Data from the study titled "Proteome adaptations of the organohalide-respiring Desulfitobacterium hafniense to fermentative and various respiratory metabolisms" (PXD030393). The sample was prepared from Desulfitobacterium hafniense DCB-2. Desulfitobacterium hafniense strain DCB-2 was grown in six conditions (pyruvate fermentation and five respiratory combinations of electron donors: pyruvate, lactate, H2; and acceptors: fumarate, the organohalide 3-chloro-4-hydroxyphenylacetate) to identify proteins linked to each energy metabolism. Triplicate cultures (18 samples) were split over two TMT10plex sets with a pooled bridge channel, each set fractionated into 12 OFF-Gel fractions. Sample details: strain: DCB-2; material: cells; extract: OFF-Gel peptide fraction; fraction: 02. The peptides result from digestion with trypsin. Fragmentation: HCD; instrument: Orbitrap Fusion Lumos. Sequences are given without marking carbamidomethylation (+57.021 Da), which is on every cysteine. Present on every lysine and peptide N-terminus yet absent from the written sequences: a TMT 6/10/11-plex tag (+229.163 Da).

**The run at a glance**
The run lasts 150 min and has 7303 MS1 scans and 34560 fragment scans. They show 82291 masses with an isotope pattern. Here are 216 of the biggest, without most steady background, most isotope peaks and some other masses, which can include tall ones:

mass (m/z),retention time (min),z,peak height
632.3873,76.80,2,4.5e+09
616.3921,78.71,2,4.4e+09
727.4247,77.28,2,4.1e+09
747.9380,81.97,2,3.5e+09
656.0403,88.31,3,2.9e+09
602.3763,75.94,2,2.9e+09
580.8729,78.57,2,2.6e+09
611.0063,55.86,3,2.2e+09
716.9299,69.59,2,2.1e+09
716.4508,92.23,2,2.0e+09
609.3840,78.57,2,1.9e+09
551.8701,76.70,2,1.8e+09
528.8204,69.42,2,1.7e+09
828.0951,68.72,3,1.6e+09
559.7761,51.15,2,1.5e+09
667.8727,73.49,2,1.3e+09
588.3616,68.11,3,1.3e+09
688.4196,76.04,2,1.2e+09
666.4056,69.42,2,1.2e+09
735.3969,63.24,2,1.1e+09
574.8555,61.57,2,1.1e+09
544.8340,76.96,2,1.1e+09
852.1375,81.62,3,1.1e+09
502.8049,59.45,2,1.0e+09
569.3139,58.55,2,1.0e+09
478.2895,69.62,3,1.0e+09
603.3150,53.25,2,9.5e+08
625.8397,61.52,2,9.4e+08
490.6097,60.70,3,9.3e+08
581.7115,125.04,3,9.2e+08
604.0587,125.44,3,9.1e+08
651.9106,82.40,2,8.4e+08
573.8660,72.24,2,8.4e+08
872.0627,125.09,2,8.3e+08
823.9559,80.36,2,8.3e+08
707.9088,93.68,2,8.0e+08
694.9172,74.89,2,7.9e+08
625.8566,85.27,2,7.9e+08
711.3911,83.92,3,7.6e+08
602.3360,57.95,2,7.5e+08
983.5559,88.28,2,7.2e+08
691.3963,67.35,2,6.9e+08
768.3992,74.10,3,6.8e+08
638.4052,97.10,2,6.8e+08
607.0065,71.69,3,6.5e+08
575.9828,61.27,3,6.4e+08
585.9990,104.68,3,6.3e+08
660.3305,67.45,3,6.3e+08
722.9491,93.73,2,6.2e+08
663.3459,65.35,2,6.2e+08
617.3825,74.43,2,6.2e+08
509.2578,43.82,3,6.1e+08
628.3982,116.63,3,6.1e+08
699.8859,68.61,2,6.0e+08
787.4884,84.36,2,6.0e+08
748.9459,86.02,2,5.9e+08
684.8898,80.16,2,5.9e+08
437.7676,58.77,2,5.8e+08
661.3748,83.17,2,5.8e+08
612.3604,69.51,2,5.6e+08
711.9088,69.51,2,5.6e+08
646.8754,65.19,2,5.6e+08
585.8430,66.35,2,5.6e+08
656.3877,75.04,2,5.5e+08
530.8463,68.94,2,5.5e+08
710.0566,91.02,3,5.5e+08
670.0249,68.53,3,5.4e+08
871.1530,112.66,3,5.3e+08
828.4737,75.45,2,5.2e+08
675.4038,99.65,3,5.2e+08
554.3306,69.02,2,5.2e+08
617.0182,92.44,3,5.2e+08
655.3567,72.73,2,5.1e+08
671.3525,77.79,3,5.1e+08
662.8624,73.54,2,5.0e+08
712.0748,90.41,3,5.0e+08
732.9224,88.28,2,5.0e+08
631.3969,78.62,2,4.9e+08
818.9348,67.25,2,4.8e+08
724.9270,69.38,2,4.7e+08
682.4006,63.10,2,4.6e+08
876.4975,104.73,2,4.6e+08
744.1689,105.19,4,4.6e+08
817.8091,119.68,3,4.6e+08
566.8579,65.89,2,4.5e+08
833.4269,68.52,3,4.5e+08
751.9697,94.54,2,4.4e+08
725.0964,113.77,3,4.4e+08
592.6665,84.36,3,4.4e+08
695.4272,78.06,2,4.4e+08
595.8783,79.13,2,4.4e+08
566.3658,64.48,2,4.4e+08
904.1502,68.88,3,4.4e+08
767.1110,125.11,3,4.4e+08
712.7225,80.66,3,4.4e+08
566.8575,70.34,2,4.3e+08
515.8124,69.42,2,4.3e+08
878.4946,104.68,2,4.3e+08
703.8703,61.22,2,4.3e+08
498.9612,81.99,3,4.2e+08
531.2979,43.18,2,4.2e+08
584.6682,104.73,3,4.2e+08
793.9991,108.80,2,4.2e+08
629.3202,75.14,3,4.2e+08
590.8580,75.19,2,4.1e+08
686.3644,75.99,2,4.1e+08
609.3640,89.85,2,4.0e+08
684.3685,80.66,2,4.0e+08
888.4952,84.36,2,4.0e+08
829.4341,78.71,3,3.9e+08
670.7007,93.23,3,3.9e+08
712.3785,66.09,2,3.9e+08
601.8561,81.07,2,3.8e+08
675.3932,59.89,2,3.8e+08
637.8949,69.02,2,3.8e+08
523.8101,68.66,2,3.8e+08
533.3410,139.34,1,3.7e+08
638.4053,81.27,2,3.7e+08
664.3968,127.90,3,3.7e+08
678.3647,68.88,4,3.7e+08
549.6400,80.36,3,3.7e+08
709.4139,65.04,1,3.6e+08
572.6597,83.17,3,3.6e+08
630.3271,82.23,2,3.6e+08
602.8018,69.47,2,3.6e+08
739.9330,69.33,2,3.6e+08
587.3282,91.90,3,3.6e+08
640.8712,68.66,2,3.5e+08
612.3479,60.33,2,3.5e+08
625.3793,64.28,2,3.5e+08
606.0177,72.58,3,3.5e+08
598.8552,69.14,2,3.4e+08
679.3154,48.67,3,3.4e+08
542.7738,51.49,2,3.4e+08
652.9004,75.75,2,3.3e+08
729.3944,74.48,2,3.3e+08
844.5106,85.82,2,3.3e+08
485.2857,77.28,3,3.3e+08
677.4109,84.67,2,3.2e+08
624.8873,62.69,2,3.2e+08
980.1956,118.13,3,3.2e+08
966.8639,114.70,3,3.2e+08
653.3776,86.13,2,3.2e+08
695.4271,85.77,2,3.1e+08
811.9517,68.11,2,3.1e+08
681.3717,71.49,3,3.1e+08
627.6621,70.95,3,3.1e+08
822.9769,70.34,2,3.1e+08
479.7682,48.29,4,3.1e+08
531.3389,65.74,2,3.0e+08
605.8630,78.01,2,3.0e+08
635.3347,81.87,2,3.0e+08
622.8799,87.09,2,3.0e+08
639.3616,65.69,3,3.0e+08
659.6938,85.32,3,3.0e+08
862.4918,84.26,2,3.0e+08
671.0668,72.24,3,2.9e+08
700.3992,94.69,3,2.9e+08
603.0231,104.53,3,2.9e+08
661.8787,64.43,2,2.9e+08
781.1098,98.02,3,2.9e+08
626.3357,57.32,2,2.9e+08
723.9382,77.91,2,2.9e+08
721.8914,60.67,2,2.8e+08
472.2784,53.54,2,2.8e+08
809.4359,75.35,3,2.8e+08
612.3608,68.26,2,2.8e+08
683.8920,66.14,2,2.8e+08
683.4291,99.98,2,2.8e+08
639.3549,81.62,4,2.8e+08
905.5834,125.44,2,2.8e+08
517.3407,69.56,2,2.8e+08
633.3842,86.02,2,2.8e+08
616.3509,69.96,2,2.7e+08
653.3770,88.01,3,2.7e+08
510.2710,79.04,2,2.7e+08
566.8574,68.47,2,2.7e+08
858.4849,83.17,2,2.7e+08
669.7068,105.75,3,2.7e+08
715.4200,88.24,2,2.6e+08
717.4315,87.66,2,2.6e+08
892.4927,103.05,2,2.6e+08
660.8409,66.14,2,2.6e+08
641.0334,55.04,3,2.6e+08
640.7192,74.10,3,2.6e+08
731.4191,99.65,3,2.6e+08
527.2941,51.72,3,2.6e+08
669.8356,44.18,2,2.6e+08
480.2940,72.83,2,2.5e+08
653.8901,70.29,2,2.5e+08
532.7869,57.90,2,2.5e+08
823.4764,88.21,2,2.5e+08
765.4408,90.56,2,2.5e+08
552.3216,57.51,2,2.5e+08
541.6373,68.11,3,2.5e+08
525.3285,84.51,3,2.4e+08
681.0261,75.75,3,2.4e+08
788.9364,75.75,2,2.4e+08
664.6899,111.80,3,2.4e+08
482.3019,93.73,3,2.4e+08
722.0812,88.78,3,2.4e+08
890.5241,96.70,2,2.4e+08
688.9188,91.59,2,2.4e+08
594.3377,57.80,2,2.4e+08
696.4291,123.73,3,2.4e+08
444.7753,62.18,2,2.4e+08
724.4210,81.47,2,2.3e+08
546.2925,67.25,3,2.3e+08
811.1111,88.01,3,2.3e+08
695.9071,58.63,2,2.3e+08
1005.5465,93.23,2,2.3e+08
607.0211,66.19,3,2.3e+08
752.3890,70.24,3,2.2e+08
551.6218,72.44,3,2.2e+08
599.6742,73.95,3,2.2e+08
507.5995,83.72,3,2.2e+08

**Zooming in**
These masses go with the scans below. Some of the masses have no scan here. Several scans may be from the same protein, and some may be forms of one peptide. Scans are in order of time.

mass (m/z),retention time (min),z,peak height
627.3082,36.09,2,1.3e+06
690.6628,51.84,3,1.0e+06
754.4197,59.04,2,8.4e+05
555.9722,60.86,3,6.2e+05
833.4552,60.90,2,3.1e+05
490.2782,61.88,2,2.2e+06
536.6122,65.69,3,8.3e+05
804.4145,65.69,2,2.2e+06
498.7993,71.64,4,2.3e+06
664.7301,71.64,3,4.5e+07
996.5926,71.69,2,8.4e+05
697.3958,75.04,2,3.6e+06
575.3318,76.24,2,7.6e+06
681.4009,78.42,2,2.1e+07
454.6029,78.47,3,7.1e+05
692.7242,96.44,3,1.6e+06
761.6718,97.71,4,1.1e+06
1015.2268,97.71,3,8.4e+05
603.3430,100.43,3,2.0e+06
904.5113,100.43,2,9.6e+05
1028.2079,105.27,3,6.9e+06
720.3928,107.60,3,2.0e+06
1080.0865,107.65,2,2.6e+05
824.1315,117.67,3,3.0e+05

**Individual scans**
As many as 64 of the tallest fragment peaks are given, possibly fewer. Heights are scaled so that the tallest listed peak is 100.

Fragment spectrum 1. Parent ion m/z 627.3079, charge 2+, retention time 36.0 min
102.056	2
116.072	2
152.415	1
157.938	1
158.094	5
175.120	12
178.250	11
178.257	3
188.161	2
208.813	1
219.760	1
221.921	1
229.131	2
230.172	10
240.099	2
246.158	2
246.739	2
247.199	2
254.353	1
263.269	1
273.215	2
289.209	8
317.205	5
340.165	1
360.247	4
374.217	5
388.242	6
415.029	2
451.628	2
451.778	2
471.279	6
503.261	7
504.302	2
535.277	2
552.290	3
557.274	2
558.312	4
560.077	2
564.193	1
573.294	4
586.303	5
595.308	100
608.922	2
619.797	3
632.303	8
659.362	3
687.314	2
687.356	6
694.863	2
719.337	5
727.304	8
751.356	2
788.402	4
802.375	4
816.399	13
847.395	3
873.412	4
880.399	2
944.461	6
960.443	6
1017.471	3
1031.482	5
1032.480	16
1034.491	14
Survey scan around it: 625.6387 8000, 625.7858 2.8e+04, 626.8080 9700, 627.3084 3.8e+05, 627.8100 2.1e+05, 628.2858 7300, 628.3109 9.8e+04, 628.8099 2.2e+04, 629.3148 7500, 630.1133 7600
Peak annotations:
y1	175.120
y2	246.158
y3	374.217
y4	503.261
y5	632.303
y6	719.337
b1	317.205
b2	388.242
b3	535.277
b5	751.356
b6	880.399
y1-NH3	158.094
y2-NH3	229.131
y7-CH4SO	802.375
y8-CH4SO	873.412
b3-CH4SO	471.279
b4-CH4SO	558.312
b5-CH4SO	687.356
b6-CH4SO	816.399
b7-CH4SO	944.461
a1	289.209
a2	360.247
p-CH4SO(2+)	595.308
imm. E	102.056
tag ion	230.172
Candidate: SAM[Oxidation]SEEQAR (0.99)

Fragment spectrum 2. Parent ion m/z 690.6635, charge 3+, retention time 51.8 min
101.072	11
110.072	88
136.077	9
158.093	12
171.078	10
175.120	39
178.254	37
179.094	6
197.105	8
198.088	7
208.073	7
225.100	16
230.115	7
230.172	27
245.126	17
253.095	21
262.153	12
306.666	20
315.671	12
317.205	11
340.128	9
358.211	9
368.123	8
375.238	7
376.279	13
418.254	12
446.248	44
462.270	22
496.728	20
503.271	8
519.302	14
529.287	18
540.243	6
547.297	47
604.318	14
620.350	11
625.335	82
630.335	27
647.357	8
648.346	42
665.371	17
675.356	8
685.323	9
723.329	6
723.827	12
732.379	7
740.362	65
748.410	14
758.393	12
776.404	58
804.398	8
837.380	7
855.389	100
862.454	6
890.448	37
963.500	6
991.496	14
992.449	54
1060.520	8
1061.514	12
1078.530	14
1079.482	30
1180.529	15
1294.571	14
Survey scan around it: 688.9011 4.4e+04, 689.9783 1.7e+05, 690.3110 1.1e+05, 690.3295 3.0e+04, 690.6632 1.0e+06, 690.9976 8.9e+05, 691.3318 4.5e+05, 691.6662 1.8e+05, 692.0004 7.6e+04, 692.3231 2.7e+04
Peak annotations:
y1	175.120
y2	262.153
y3	375.238
y4	462.270
y5	625.335
y6	740.362
y7	855.389
y8	992.449
y8(2+)	496.728
y9	1079.482
y9(2+)	540.243
y10	1180.529
y11	1294.571
b1	317.205
b2	446.248
b3	547.297
b4	648.346
b5	776.404
b6	890.448
b7	991.496
b8	1078.530
b11(2+)	723.329
y1-NH3	158.093
y2-NH3	245.126
y3-NH3	358.211
y7-H2O	837.380
b3-H2O	529.287
b4-H2O	630.335
b5-H2O	758.393
b8-H2O	1060.520
a2	418.254
a3	519.302
a4	620.350
a5	748.410
a6	862.454
a7	963.500
int SH-CO	197.105
int SH	225.100
int TQ	230.115
int HD	253.095
int SHD	340.128
int HDD	368.123
imm. Q	101.072
imm. H	110.072
imm. Y	136.077
tag ion	230.172
Candidate: SETTQNTSHDDYSLSR (0.99)

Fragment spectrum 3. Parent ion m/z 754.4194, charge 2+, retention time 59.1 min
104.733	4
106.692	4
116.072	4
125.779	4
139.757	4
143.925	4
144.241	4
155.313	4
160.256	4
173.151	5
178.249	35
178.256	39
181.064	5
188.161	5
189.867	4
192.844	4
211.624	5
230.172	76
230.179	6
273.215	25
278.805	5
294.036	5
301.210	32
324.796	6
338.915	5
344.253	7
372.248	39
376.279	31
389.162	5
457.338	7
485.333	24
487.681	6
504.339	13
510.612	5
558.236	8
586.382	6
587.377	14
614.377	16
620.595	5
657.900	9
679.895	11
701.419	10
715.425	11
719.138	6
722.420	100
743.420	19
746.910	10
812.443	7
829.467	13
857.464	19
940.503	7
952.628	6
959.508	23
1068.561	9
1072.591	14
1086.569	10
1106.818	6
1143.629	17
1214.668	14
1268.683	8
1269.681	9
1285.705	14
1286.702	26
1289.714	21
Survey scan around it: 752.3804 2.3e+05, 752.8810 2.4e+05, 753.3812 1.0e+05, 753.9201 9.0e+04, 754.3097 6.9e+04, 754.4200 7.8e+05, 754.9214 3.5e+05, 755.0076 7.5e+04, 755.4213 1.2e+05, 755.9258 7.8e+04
Peak annotations:
y1	376.279
y2	504.339
b1	301.210
b2	372.248
b3	485.333
b4	614.377
b5	743.420
b6	857.464
y3-CH4SO	587.377
y4-CH4SO	701.419
y6-CH4SO	959.508
y7-CH4SO	1072.591
y8-CH4SO	1143.629
b7-CH4SO	940.503
b8-CH4SO	1068.561
a1	273.215
a2	344.253
a3	457.338
a4	586.382
a5	715.425
a6	829.467
p-CH4SO(2+)	722.420
tag ion	230.172
Candidate: AAIEENM[Oxidation]QK (0.99)

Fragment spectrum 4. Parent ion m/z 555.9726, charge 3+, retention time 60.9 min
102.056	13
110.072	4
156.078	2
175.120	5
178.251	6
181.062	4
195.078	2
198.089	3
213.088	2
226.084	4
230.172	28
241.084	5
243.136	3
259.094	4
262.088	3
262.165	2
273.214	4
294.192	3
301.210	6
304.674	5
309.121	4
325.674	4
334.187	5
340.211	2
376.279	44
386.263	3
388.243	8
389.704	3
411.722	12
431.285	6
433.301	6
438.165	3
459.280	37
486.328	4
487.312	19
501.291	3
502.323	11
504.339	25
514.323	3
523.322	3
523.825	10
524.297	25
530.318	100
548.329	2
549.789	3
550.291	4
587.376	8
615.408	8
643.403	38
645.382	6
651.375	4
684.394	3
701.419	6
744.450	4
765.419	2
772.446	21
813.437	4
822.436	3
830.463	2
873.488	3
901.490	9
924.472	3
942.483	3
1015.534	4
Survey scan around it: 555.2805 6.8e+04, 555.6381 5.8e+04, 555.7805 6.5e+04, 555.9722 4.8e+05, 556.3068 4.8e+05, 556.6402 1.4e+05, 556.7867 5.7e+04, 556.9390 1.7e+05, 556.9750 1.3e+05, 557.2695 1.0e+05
Against scan 3, this peptide measures about 158.07 Da heavier. Recurring here: that scan's b1, y1 and y2. Shifted by that mass: scan 3's b2 to 530.318 (b4 here), b3 to 643.403 (b5 here), b4 to 772.446 (b6 here), b5 to 901.490 (b7 here), b6 to 1015.534 (b8 here).
Peak annotations:
y1	376.279
y2	504.339
y3	651.375
y4	765.419
b1	301.210
b2	388.243
b3	459.280
b4	530.318
b5	643.403
b6	772.446
b7	901.490
b8	1015.534
y2-H2O	486.328
y2-NH3	487.312
y3-CH4SO	587.376
y4-CH4SO	701.419
y5-CH4SO	830.463
a1	273.214
a3	431.285
a4	502.323
a5	615.408
a6	744.450
p-NH3(3+)	550.291
int EE-H2O	241.084
int IE	243.136
int EE	259.094
int NM[Oxidation]	262.088
imm. E	102.056
tag ion	230.172
Candidate: ASAAIEENM[Oxidation]QK (0.99)

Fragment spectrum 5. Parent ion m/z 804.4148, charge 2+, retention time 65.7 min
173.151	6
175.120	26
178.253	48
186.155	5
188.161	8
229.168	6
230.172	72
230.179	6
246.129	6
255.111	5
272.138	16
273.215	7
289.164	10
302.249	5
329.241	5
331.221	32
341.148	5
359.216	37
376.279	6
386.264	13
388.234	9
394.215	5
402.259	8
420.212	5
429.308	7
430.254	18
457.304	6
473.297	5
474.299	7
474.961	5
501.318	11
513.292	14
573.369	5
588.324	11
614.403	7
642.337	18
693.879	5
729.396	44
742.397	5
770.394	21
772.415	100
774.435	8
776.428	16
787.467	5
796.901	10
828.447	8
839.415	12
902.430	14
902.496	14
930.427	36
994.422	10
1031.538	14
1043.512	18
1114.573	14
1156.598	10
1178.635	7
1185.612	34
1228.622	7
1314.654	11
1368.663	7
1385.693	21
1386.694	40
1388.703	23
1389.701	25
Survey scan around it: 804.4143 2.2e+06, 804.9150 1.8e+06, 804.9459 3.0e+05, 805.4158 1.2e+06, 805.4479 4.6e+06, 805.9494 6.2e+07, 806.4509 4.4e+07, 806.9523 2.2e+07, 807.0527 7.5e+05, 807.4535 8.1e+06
Peak annotations:
y1	175.120
y2	289.164
y3	388.234
y4	501.318
y5	614.403
y6	774.435
y7	902.496
y8	1031.538
b1	359.216
b2	430.254
b6	994.422
y2-NH3	272.138
y9-CH4SO	1114.573
y10-CH4SO	1185.612
b3-CH4SO	513.292
b4-CH4SO	642.337
b5-CH4SO	770.394
b6-CH4SO	930.427
b7-CH4SO	1043.512
b8-CH4SO	1156.598
a1	331.221
a2	402.259
p-CH4SO(2+)	772.415
tag ion	230.172
Candidate: EAM[Oxidation]EQCIIVNR (0.99)

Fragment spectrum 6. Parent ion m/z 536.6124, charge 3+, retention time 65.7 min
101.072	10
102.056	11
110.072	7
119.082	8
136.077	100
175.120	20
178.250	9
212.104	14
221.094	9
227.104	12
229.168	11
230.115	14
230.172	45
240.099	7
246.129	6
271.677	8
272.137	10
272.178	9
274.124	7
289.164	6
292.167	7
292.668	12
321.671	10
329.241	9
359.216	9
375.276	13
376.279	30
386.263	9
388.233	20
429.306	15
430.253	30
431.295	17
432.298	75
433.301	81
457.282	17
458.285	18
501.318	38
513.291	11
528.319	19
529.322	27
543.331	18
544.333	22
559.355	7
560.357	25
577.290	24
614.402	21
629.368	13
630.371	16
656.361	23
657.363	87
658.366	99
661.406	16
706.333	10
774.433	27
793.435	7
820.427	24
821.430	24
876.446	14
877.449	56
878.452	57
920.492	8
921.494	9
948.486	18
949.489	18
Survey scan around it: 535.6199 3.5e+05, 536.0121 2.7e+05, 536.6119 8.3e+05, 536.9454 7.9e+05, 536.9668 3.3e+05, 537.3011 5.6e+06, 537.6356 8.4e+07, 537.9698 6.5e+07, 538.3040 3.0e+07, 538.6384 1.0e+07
The same neutral mass as scan 5, at another charge and at about the same time. Recurring here: that scan's b1, b2, y1, y2, y3, y4, y5 and y6.
Peak annotations:
y1	175.120
y2	289.164
y3	388.233
y4	501.318
y5	614.402
y6	774.433
b1	359.216
b2	430.253
b3	577.290
b4	706.333
y2-NH3	272.137
b3-CH4SO	513.291
imm. Q	101.072
imm. E	102.056
tag ion	230.172
Candidate: EAM[Oxidation]EQCIIVNR (0.90)

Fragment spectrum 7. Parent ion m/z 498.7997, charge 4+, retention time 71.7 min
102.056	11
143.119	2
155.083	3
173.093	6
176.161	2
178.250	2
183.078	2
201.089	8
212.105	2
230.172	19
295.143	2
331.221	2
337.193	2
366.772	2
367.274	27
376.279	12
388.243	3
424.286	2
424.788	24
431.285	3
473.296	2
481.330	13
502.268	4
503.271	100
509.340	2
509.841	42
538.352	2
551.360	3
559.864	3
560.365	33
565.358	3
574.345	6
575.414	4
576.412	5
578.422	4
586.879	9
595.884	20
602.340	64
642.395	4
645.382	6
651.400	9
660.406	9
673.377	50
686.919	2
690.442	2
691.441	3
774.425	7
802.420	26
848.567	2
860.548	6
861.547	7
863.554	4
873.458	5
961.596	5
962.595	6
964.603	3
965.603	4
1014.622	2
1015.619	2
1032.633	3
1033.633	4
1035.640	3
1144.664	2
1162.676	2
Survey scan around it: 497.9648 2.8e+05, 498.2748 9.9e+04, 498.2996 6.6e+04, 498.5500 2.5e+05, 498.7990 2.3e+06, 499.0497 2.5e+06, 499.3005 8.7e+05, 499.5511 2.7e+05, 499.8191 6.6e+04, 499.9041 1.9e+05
Peak annotations:
y1	376.279
y2(2+)	367.274
y3	848.567
y3(2+)	424.788
y4(2+)	481.330
y5(2+)	509.841
y6(2+)	560.365
y7(2+)	595.884
y8(2+)	660.406
b1	331.221
b2	388.243
b3	503.271
b4	602.340
b5	673.377
b6	802.420
b7	873.458
y6-H2O(2+)	551.360
y7-H2O(2+)	586.879
y8-H2O(2+)	651.400
y9-H2O(2+)	686.919
a4	574.345
a5	645.382
a6	774.425
int AT-H2O	155.083
int AT	173.093
int AE-H2O	183.078
int AE	201.089
int DK	473.296
imm. E	102.056
tag ion	230.172
Candidate: TGDVAEATGIDKK (0.99)

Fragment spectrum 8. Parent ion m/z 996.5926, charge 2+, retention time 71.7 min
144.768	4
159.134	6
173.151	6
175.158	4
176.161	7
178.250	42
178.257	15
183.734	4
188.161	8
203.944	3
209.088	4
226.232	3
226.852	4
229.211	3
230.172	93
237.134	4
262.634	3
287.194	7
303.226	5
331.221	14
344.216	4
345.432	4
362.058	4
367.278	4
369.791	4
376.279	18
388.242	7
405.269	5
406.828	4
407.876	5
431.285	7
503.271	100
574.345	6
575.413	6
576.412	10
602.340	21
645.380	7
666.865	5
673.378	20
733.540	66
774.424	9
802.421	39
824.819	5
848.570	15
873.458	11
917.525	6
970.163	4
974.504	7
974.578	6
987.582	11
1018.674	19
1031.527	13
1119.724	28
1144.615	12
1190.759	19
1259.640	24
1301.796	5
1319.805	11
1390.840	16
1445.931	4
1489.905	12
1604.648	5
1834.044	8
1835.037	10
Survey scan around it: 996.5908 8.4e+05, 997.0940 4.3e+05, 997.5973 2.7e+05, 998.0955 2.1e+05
The same neutral mass as scan 7, at another charge and at about the same time. The peaks in common include that scan's b2, b3, b4, b5, b6, b7, y1 and y3.
Peak annotations:
y1	376.279
y2	733.540
y3	848.570
y5	1018.674
y6	1119.724
y7	1190.759
y8	1319.805
y9	1390.840
y10	1489.905
b1	331.221
b2	388.242
b3	503.271
b4	602.340
b5	673.378
b6	802.421
b7	873.458
b8	974.504
b9	1031.527
b10	1144.615
b11	1259.640
y8-H2O	1301.796
a1	303.226
a4	574.345
a5	645.380
a6	774.424
p-H2O(2+)	987.582
tag ion	230.172
Candidate: TGDVAEATGIDKK (0.99)

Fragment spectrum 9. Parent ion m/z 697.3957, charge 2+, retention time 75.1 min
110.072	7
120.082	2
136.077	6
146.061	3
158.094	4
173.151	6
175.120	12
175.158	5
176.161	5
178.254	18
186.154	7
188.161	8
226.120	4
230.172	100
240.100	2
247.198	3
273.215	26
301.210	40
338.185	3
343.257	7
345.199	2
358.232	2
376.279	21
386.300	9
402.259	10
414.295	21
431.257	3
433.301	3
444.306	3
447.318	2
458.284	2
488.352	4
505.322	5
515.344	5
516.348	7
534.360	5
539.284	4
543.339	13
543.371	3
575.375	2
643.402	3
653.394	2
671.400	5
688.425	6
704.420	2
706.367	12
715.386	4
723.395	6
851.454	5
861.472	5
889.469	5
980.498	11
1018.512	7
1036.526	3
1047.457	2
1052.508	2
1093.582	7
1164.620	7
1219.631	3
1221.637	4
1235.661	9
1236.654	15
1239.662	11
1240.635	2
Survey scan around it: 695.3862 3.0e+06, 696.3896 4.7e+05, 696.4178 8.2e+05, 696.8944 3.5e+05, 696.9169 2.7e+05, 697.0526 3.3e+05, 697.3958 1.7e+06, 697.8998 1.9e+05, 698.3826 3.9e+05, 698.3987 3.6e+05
Peak annotations:
y1	376.279
y2	505.322
y3	723.395
y4	851.454
y5	980.498
y6	1093.582
b1	301.210
b2	414.295
b3	543.339
b4	671.400
b5	889.469
b6	1018.512
y3-NH3	706.367
b4-H2O	653.394
a1	273.215
a2	386.300
a3	515.344
a4	643.402
a5	861.472
tag ion	230.172
Candidate: AIEQW[Dioxidation]EK (0.90)

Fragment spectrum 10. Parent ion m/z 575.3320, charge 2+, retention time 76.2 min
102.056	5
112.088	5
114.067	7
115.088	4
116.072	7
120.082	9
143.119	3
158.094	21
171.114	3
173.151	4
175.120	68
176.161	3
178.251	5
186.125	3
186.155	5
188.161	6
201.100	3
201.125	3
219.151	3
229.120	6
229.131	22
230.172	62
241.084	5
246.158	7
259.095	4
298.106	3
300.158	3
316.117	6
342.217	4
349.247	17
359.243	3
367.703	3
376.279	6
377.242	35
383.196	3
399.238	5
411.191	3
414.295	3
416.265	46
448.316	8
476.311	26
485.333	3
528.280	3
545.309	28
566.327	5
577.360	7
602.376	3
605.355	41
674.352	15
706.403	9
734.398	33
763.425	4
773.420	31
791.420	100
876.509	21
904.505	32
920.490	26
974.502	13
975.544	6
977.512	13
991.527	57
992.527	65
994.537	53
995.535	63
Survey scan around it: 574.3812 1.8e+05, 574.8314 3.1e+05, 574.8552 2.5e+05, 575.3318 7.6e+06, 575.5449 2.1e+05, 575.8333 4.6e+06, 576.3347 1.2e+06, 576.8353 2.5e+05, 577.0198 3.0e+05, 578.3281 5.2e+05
Peak annotations:
y1	175.120
y2	246.158
y3	359.243
y4	416.265
y5	545.309
y6	674.352
y7	773.420
b1	377.242
b2	476.311
b3	605.355
b4	734.398
b5	791.420
b6	904.505
b7	975.544
y1-NH3	158.094
y2-NH3	229.131
y3-NH3	342.217
y4-NH3	399.238
y5-NH3	528.280
a1	349.247
a2	448.316
a3	577.360
a4	706.403
a5	763.425
a6	876.509
p-H2O(2+)	566.327
int GL-CO	143.119
int GL	171.114
int VE-CO	201.125
int VE	229.120
int EE-H2O	241.084
int EE	259.095
int EEG-H2O	298.106
int EGL	300.158
int EEG	316.117
imm. E	102.056
imm. R-NH3	112.088
imm. F	120.082
tag ion	230.172
Candidate: FVEEGLAR (0.99)

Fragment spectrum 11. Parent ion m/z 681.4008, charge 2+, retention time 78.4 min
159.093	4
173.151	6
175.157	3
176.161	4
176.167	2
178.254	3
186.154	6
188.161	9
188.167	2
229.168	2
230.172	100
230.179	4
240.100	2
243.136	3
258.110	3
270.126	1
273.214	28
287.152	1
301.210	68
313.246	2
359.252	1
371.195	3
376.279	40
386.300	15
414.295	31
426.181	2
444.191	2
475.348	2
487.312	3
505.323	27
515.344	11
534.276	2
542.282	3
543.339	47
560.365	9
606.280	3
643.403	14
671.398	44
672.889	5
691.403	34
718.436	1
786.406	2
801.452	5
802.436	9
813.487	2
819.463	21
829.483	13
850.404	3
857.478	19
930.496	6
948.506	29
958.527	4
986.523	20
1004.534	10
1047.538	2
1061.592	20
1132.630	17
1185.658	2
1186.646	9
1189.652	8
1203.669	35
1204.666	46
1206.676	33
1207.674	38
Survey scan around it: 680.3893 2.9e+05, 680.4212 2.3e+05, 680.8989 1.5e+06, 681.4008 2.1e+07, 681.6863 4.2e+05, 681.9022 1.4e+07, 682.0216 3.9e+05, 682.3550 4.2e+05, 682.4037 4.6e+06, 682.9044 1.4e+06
Compared with scan 9, the neutral mass is about 31.99 Da lighter. Recurring here: scan 9's b1, b2, b3, b4, y1 and y2. Shifted by that mass: scan 9's b5 to 857.478, b6 to 986.523, y3 to 691.403, y4 to 819.463, y5 to 948.506.
Peak annotations:
y1	376.279
y2	505.323
y3	691.403
y4	819.463
y5	948.506
y6	1061.592
b1	301.210
b2	414.295
b3	543.339
b4	671.398
b5	857.478
b6	986.523
y1-NH3	359.252
y2-H2O	487.312
y4-H2O	801.452
y4-NH3	802.436
y5-H2O	930.496
a1	273.214
a2	386.300
a3	515.344
a4	643.403
a5	829.483
a6	958.527
p-NH3(2+)	672.889
int EQ-H2O	240.100
int IE	243.136
int EQ	258.110
int IEQ	371.195
int EQW-H2O	426.181
int EQW	444.191
imm. W	159.093
tag ion	230.172
Candidate: AIEQWEK (0.99)

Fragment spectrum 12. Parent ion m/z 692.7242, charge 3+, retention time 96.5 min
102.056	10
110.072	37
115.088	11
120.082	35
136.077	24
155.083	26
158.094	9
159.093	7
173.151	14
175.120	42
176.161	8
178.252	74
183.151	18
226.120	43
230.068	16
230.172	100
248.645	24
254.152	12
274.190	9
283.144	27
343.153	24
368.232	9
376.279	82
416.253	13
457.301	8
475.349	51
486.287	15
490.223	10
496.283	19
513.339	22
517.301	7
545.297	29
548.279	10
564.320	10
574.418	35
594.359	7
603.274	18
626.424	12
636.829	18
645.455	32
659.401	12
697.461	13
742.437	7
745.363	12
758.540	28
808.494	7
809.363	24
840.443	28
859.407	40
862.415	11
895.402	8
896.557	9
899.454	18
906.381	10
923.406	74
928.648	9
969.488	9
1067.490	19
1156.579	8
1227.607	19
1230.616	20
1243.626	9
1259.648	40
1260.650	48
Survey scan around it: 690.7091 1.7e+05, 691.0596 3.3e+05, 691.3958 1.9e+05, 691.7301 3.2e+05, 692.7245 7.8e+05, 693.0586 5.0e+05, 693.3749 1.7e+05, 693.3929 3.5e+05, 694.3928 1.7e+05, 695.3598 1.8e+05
Peak annotations:
y1	376.279
y2	475.349
y3	574.418
y4	645.455
y5	758.540
y7	928.648
b5	809.363
b6	923.406
b5-CH4SO	745.363
b6-CH4SO	859.407
b6-NH3	906.381
int PQG	283.144
imm. E	102.056
tag ion	230.172
Candidate: M[Oxidation]SDTENPQGILAVVK (0.99)

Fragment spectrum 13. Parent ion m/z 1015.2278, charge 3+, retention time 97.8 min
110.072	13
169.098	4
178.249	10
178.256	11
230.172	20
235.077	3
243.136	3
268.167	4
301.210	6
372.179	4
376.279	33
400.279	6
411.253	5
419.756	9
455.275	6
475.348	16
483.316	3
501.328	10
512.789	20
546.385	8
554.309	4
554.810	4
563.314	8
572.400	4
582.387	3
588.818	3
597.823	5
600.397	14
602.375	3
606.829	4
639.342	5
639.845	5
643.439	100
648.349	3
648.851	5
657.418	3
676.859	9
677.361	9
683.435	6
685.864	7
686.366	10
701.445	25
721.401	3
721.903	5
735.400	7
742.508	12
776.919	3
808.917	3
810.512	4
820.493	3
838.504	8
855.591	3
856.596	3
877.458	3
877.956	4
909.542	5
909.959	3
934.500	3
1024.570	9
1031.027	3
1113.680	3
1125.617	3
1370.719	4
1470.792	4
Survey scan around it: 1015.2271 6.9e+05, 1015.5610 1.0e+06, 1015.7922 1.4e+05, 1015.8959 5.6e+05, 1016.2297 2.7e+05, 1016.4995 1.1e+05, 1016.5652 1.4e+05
Peak annotations:
y1	376.279
y2	475.348
y3	546.385
y4	643.439
y5	742.508
y6	855.591
y8	1113.680
b1	301.210
b2	400.279
b3	501.328
b4	600.397
b5	701.445
b6	838.504
b6(2+)	419.756
b7	909.542
b7(2+)	455.275
b8	1024.570
b8(2+)	512.789
b9	1125.617
b9(2+)	563.314
b10(2+)	606.829
b12	1370.719
b12(2+)	685.864
b13(2+)	735.400
b14(2+)	808.917
b3-H2O	483.316
b4-H2O	582.387
b5-H2O	683.435
b6-H2O	820.493
b9-H2O(2+)	554.309
b10-H2O(2+)	597.823
b11-H2O(2+)	648.349
b12-H2O(2+)	676.859
a4	572.400
a6	810.512
int PA	169.098
int M[Oxidation]S	235.077
int LE	243.136
int VPA	268.167
int LEE	372.179
imm. H	110.072
tag ion	230.172
b9-H2O(2+)+i	554.810
b12-H2O(2+)+i	677.361
b12(2+)+i	686.366
Candidate: AVTVTHADTSTGVM[Oxidation]SNLEELVPAVK (0.99)

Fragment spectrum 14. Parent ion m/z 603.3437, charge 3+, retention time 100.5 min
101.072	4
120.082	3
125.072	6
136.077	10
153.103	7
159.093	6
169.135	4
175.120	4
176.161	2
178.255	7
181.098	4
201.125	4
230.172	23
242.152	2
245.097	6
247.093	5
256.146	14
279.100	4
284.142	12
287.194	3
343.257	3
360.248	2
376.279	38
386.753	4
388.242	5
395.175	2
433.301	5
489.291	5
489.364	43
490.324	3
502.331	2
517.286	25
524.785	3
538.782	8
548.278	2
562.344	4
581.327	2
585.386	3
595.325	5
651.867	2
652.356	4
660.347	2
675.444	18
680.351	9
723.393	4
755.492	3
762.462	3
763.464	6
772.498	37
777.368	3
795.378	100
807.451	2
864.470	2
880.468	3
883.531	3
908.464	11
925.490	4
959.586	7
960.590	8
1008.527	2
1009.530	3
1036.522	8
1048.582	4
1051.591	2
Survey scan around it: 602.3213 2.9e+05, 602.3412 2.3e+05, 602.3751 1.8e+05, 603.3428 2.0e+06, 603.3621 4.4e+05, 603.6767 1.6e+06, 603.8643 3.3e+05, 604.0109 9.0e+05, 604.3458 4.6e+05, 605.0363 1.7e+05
Peak annotations:
y1	376.279
y2	489.364
y3	675.444
y4	772.498
y4(2+)	386.753
b1	287.194
b2	388.242
b3	517.286
b4	680.351
b5	795.378
b6	908.464
b7	1036.522
y5-NH3	883.531
b5-H2O	777.368
a2	360.248
a3	489.291
a4	652.356
a6	880.468
a7	1008.527
int LQ	242.152
int PW-CO	256.146
int YD	279.100
int PW	284.142
imm. Q	101.072
imm. Y	136.077
imm. W	159.093
tag ion	230.172
a7+i	1009.530
Candidate: GTEYDLQPWLK (0.99)

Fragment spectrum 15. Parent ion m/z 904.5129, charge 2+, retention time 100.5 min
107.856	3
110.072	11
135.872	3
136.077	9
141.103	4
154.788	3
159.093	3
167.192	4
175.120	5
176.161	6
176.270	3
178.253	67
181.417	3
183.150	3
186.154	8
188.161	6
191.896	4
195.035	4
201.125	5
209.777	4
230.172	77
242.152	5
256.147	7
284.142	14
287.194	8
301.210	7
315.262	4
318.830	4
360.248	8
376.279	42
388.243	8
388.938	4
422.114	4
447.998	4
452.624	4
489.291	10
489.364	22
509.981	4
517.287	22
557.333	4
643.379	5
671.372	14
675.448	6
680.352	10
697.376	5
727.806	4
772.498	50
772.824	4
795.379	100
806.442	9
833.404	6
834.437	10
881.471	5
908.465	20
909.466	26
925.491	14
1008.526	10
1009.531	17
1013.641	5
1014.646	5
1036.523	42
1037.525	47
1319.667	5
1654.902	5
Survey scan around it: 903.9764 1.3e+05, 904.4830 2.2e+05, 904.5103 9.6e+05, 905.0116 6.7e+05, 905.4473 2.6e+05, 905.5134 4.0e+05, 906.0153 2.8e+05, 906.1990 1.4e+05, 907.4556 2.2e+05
The same neutral mass as scan 14, at another charge and at about the same time. Shared peaks include that scan's b4, b5, b6, b7, y1, y2, y3 and y4.
Peak annotations:
y1	376.279
y2	489.364
y3	675.448
y4	772.498
y6	1013.641
b1	287.194
b2	388.243
b3	517.287
b4	680.352
b5	795.379
b6	908.465
b7	1036.523
b9	1319.667
a2	360.248
a3	489.291
a7	1008.526
int LQ	242.152
int PW-CO	256.147
int PW	284.142
imm. Y	136.077
imm. W	159.093
tag ion	230.172
y6+i	1014.646
b7+i	1037.525
Candidate: GTEYDLQPWLK (0.99)

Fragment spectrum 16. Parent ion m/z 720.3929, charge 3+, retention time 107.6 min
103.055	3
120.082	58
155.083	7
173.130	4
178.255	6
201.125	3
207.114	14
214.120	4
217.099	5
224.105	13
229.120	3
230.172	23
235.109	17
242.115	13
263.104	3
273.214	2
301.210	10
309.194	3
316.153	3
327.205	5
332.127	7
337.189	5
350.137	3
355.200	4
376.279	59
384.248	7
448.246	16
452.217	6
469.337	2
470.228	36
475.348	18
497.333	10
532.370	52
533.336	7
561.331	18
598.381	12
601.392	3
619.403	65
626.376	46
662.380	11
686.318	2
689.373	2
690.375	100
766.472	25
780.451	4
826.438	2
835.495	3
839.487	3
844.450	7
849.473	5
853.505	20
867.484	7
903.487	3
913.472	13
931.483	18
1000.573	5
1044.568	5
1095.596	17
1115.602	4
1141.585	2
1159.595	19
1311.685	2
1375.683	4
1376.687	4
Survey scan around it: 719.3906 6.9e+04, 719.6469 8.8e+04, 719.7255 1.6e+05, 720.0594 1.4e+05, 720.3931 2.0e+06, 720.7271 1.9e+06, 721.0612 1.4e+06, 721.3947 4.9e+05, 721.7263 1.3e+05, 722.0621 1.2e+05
Peak annotations:
y1	376.279
y2	475.348
y3	532.370
y4	619.403
y5	766.472
y6	853.505
y7	1000.573
y8	1115.602
b1	301.210
b2	448.246
b3	561.331
b4	690.375
b6	844.450
b7	931.483
b8	1044.568
b9	1159.595
y4-H2O	601.392
y6-H2O	835.495
b2-CH4SO	384.248
b3-CH4SO	497.333
b4-CH4SO	626.376
b6-CH4SO	780.451
b6-H2O	826.438
b7-CH4SO	867.484
b7-H2O	913.472
b9-CH4SO	1095.596
b9-H2O	1141.585
b11-H2O	1375.683
a1	273.214
a3	533.336
a4	662.380
a7	903.487
int PG	155.083
int SL-CO	173.130
int SL	201.125
int FS-CO	207.114
int FS-H2O	217.099
int PGS-H2O	224.105
int LD	229.120
int FS	235.109
int PGS	242.115
int DF	263.104
int SLD	316.153
int DFS-H2O	332.127
int DFS	350.137
int PGSL	355.200
int PGSLD	470.228
imm. F	120.082
tag ion	230.172
b11-H2O+i	1376.687
Candidate: AM[Oxidation]LEPGSLDFSFSGVK (0.99)

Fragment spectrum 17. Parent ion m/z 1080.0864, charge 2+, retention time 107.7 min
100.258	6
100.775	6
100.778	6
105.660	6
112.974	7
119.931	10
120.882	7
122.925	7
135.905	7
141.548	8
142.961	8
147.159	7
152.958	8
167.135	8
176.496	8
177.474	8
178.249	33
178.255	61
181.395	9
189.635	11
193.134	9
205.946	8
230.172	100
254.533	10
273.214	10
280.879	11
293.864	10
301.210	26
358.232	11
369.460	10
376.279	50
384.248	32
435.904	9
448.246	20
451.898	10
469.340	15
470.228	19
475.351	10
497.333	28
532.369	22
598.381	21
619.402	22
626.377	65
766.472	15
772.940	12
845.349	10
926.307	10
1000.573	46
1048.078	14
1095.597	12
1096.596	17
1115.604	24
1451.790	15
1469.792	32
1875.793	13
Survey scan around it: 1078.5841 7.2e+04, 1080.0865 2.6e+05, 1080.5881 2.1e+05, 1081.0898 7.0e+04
The same neutral mass as scan 16, in a different charge state and at about the same time. Shared peaks include that scan's b2, y1, y2, y3, y4, y5, y7 and y8.
Peak annotations:
y1	376.279
y2	475.351
y3	532.369
y4	619.402
y5	766.472
y7	1000.573
y8	1115.604
y12	1469.792
b1	301.210
b2	448.246
y12-H2O	1451.790
b2-CH4SO	384.248
b3-CH4SO	497.333
b4-CH4SO	626.377
b9-CH4SO	1095.597
a1	273.214
int PGSLD	470.228
tag ion	230.172
Candidate: AM[Oxidation]LEPGSLDFSFSGVK (0.99)

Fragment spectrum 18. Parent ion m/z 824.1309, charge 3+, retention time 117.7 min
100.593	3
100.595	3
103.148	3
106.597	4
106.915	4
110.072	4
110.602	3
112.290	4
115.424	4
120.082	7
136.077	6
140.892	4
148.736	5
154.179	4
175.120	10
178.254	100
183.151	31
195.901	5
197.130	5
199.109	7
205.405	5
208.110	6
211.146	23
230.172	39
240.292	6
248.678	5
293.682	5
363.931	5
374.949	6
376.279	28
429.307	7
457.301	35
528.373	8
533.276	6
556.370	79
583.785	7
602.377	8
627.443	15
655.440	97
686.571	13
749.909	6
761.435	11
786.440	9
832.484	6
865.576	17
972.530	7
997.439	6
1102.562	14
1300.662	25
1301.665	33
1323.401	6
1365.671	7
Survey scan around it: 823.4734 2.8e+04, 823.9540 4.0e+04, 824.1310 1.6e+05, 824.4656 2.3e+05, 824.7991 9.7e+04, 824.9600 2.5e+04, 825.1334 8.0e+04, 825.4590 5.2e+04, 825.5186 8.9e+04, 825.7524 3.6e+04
Peak annotations:
y1	175.120
y9(2+)	583.785
b3	457.301
b4	556.370
b5	655.440
b7	865.576
y6-CH4SO	761.435
y9-CH4SO	1102.562
y11-CH4SO	1300.662
a3	429.307
a4	528.373
a5	627.443
imm. Y	136.077
tag ion	230.172
y11-CH4SO+i	1301.665
Candidate: GGLVVPILQPTPEDM[Oxidation]LNYLR (0.90)

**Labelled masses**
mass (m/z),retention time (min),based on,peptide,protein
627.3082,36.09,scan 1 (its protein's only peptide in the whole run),SAM[Oxidation]SEEQAR,Metal dependent phosphohydrolase (B8FVK8) (rests on one peptide)
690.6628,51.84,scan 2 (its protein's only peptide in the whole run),SETTQNTSHDDYSLSR,Permease for cytosine/purines uracil thiamine allantoin (B8FSM1) (rests on one peptide)
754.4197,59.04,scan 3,AAIEENM[Oxidation]QK,Alanine--glyoxylate transaminase (B8G0A9)
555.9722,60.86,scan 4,ASAAIEENM[Oxidation]QK,Alanine--glyoxylate transaminase (B8G0A9)
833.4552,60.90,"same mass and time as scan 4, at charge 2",ASAAIEENM[Oxidation]QK,Alanine--glyoxylate transaminase (B8G0A9)
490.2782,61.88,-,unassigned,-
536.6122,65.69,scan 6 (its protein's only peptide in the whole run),EAM[Oxidation]EQCIIVNR,Class II aldolase/adducin family protein (B8FPK6) (rests on one peptide)
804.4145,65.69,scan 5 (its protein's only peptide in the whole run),EAM[Oxidation]EQCIIVNR,Class II aldolase/adducin family protein (B8FPK6) (rests on one peptide)
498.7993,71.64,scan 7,TGDVAEATGIDKK,MarR family transcriptional regulator (B8FRC8)
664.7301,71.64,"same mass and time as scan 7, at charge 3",TGDVAEATGIDKK,MarR family transcriptional regulator (B8FRC8)
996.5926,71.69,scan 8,TGDVAEATGIDKK,MarR family transcriptional regulator (B8FRC8)
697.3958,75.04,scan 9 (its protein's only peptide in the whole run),AIEQW[Dioxidation]EK,Tetratricopeptide TPR_2 repeat protein (B8G0H5) (rests on one peptide)
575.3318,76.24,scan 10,FVEEGLAR,tRNA/rRNA methyltransferase (SpoU) (B8FZK3)
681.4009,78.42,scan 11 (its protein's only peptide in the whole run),AIEQWEK,Tetratricopeptide TPR_2 repeat protein (B8G0H5) (rests on one peptide)
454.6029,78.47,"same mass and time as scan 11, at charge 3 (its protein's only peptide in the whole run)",AIEQWEK,Tetratricopeptide TPR_2 repeat protein (B8G0H5) (rests on one peptide)
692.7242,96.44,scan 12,M[Oxidation]SDTENPQGILAVVK,tRNA/rRNA methyltransferase (SpoU) (B8FZK3)
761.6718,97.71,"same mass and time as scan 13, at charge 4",AVTVTHADTSTGVM[Oxidation]SNLEELVPAVK,Alanine--glyoxylate transaminase (B8G0A9)
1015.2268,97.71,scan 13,AVTVTHADTSTGVM[Oxidation]SNLEELVPAVK,Alanine--glyoxylate transaminase (B8G0A9)
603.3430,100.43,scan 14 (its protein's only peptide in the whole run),GTEYDLQPWLK,Aldo/keto reductase (B8FYJ3) (rests on one peptide)
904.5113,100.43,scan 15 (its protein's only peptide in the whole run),GTEYDLQPWLK,Aldo/keto reductase (B8FYJ3) (rests on one peptide)
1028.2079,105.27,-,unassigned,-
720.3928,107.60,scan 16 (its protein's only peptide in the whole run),AM[Oxidation]LEPGSLDFSFSGVK,tsaD (rests on one peptide)
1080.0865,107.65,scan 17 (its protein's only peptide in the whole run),AM[Oxidation]LEPGSLDFSFSGVK,tsaD (rests on one peptide)
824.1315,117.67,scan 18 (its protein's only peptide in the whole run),GGLVVPILQPTPEDM[Oxidation]LNYLR,Chromosomal replication initiator DnaA domain protein (B8FYU6) (rests on one peptide)

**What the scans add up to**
- Scans 3, 4 and 13: 3 peptides of Alanine--glyoxylate transaminase (Dhaf_4850, B8G0A9). These scans cover residues 131-155 and 168-178 of its 390 residues.
- Scans 10 and 12: 2 peptides of tRNA/rRNA methyltransferase (SpoU) (Dhaf_0218, B8FZK3). These scans cover residues 35-42 and 85-99 of its 271 residues.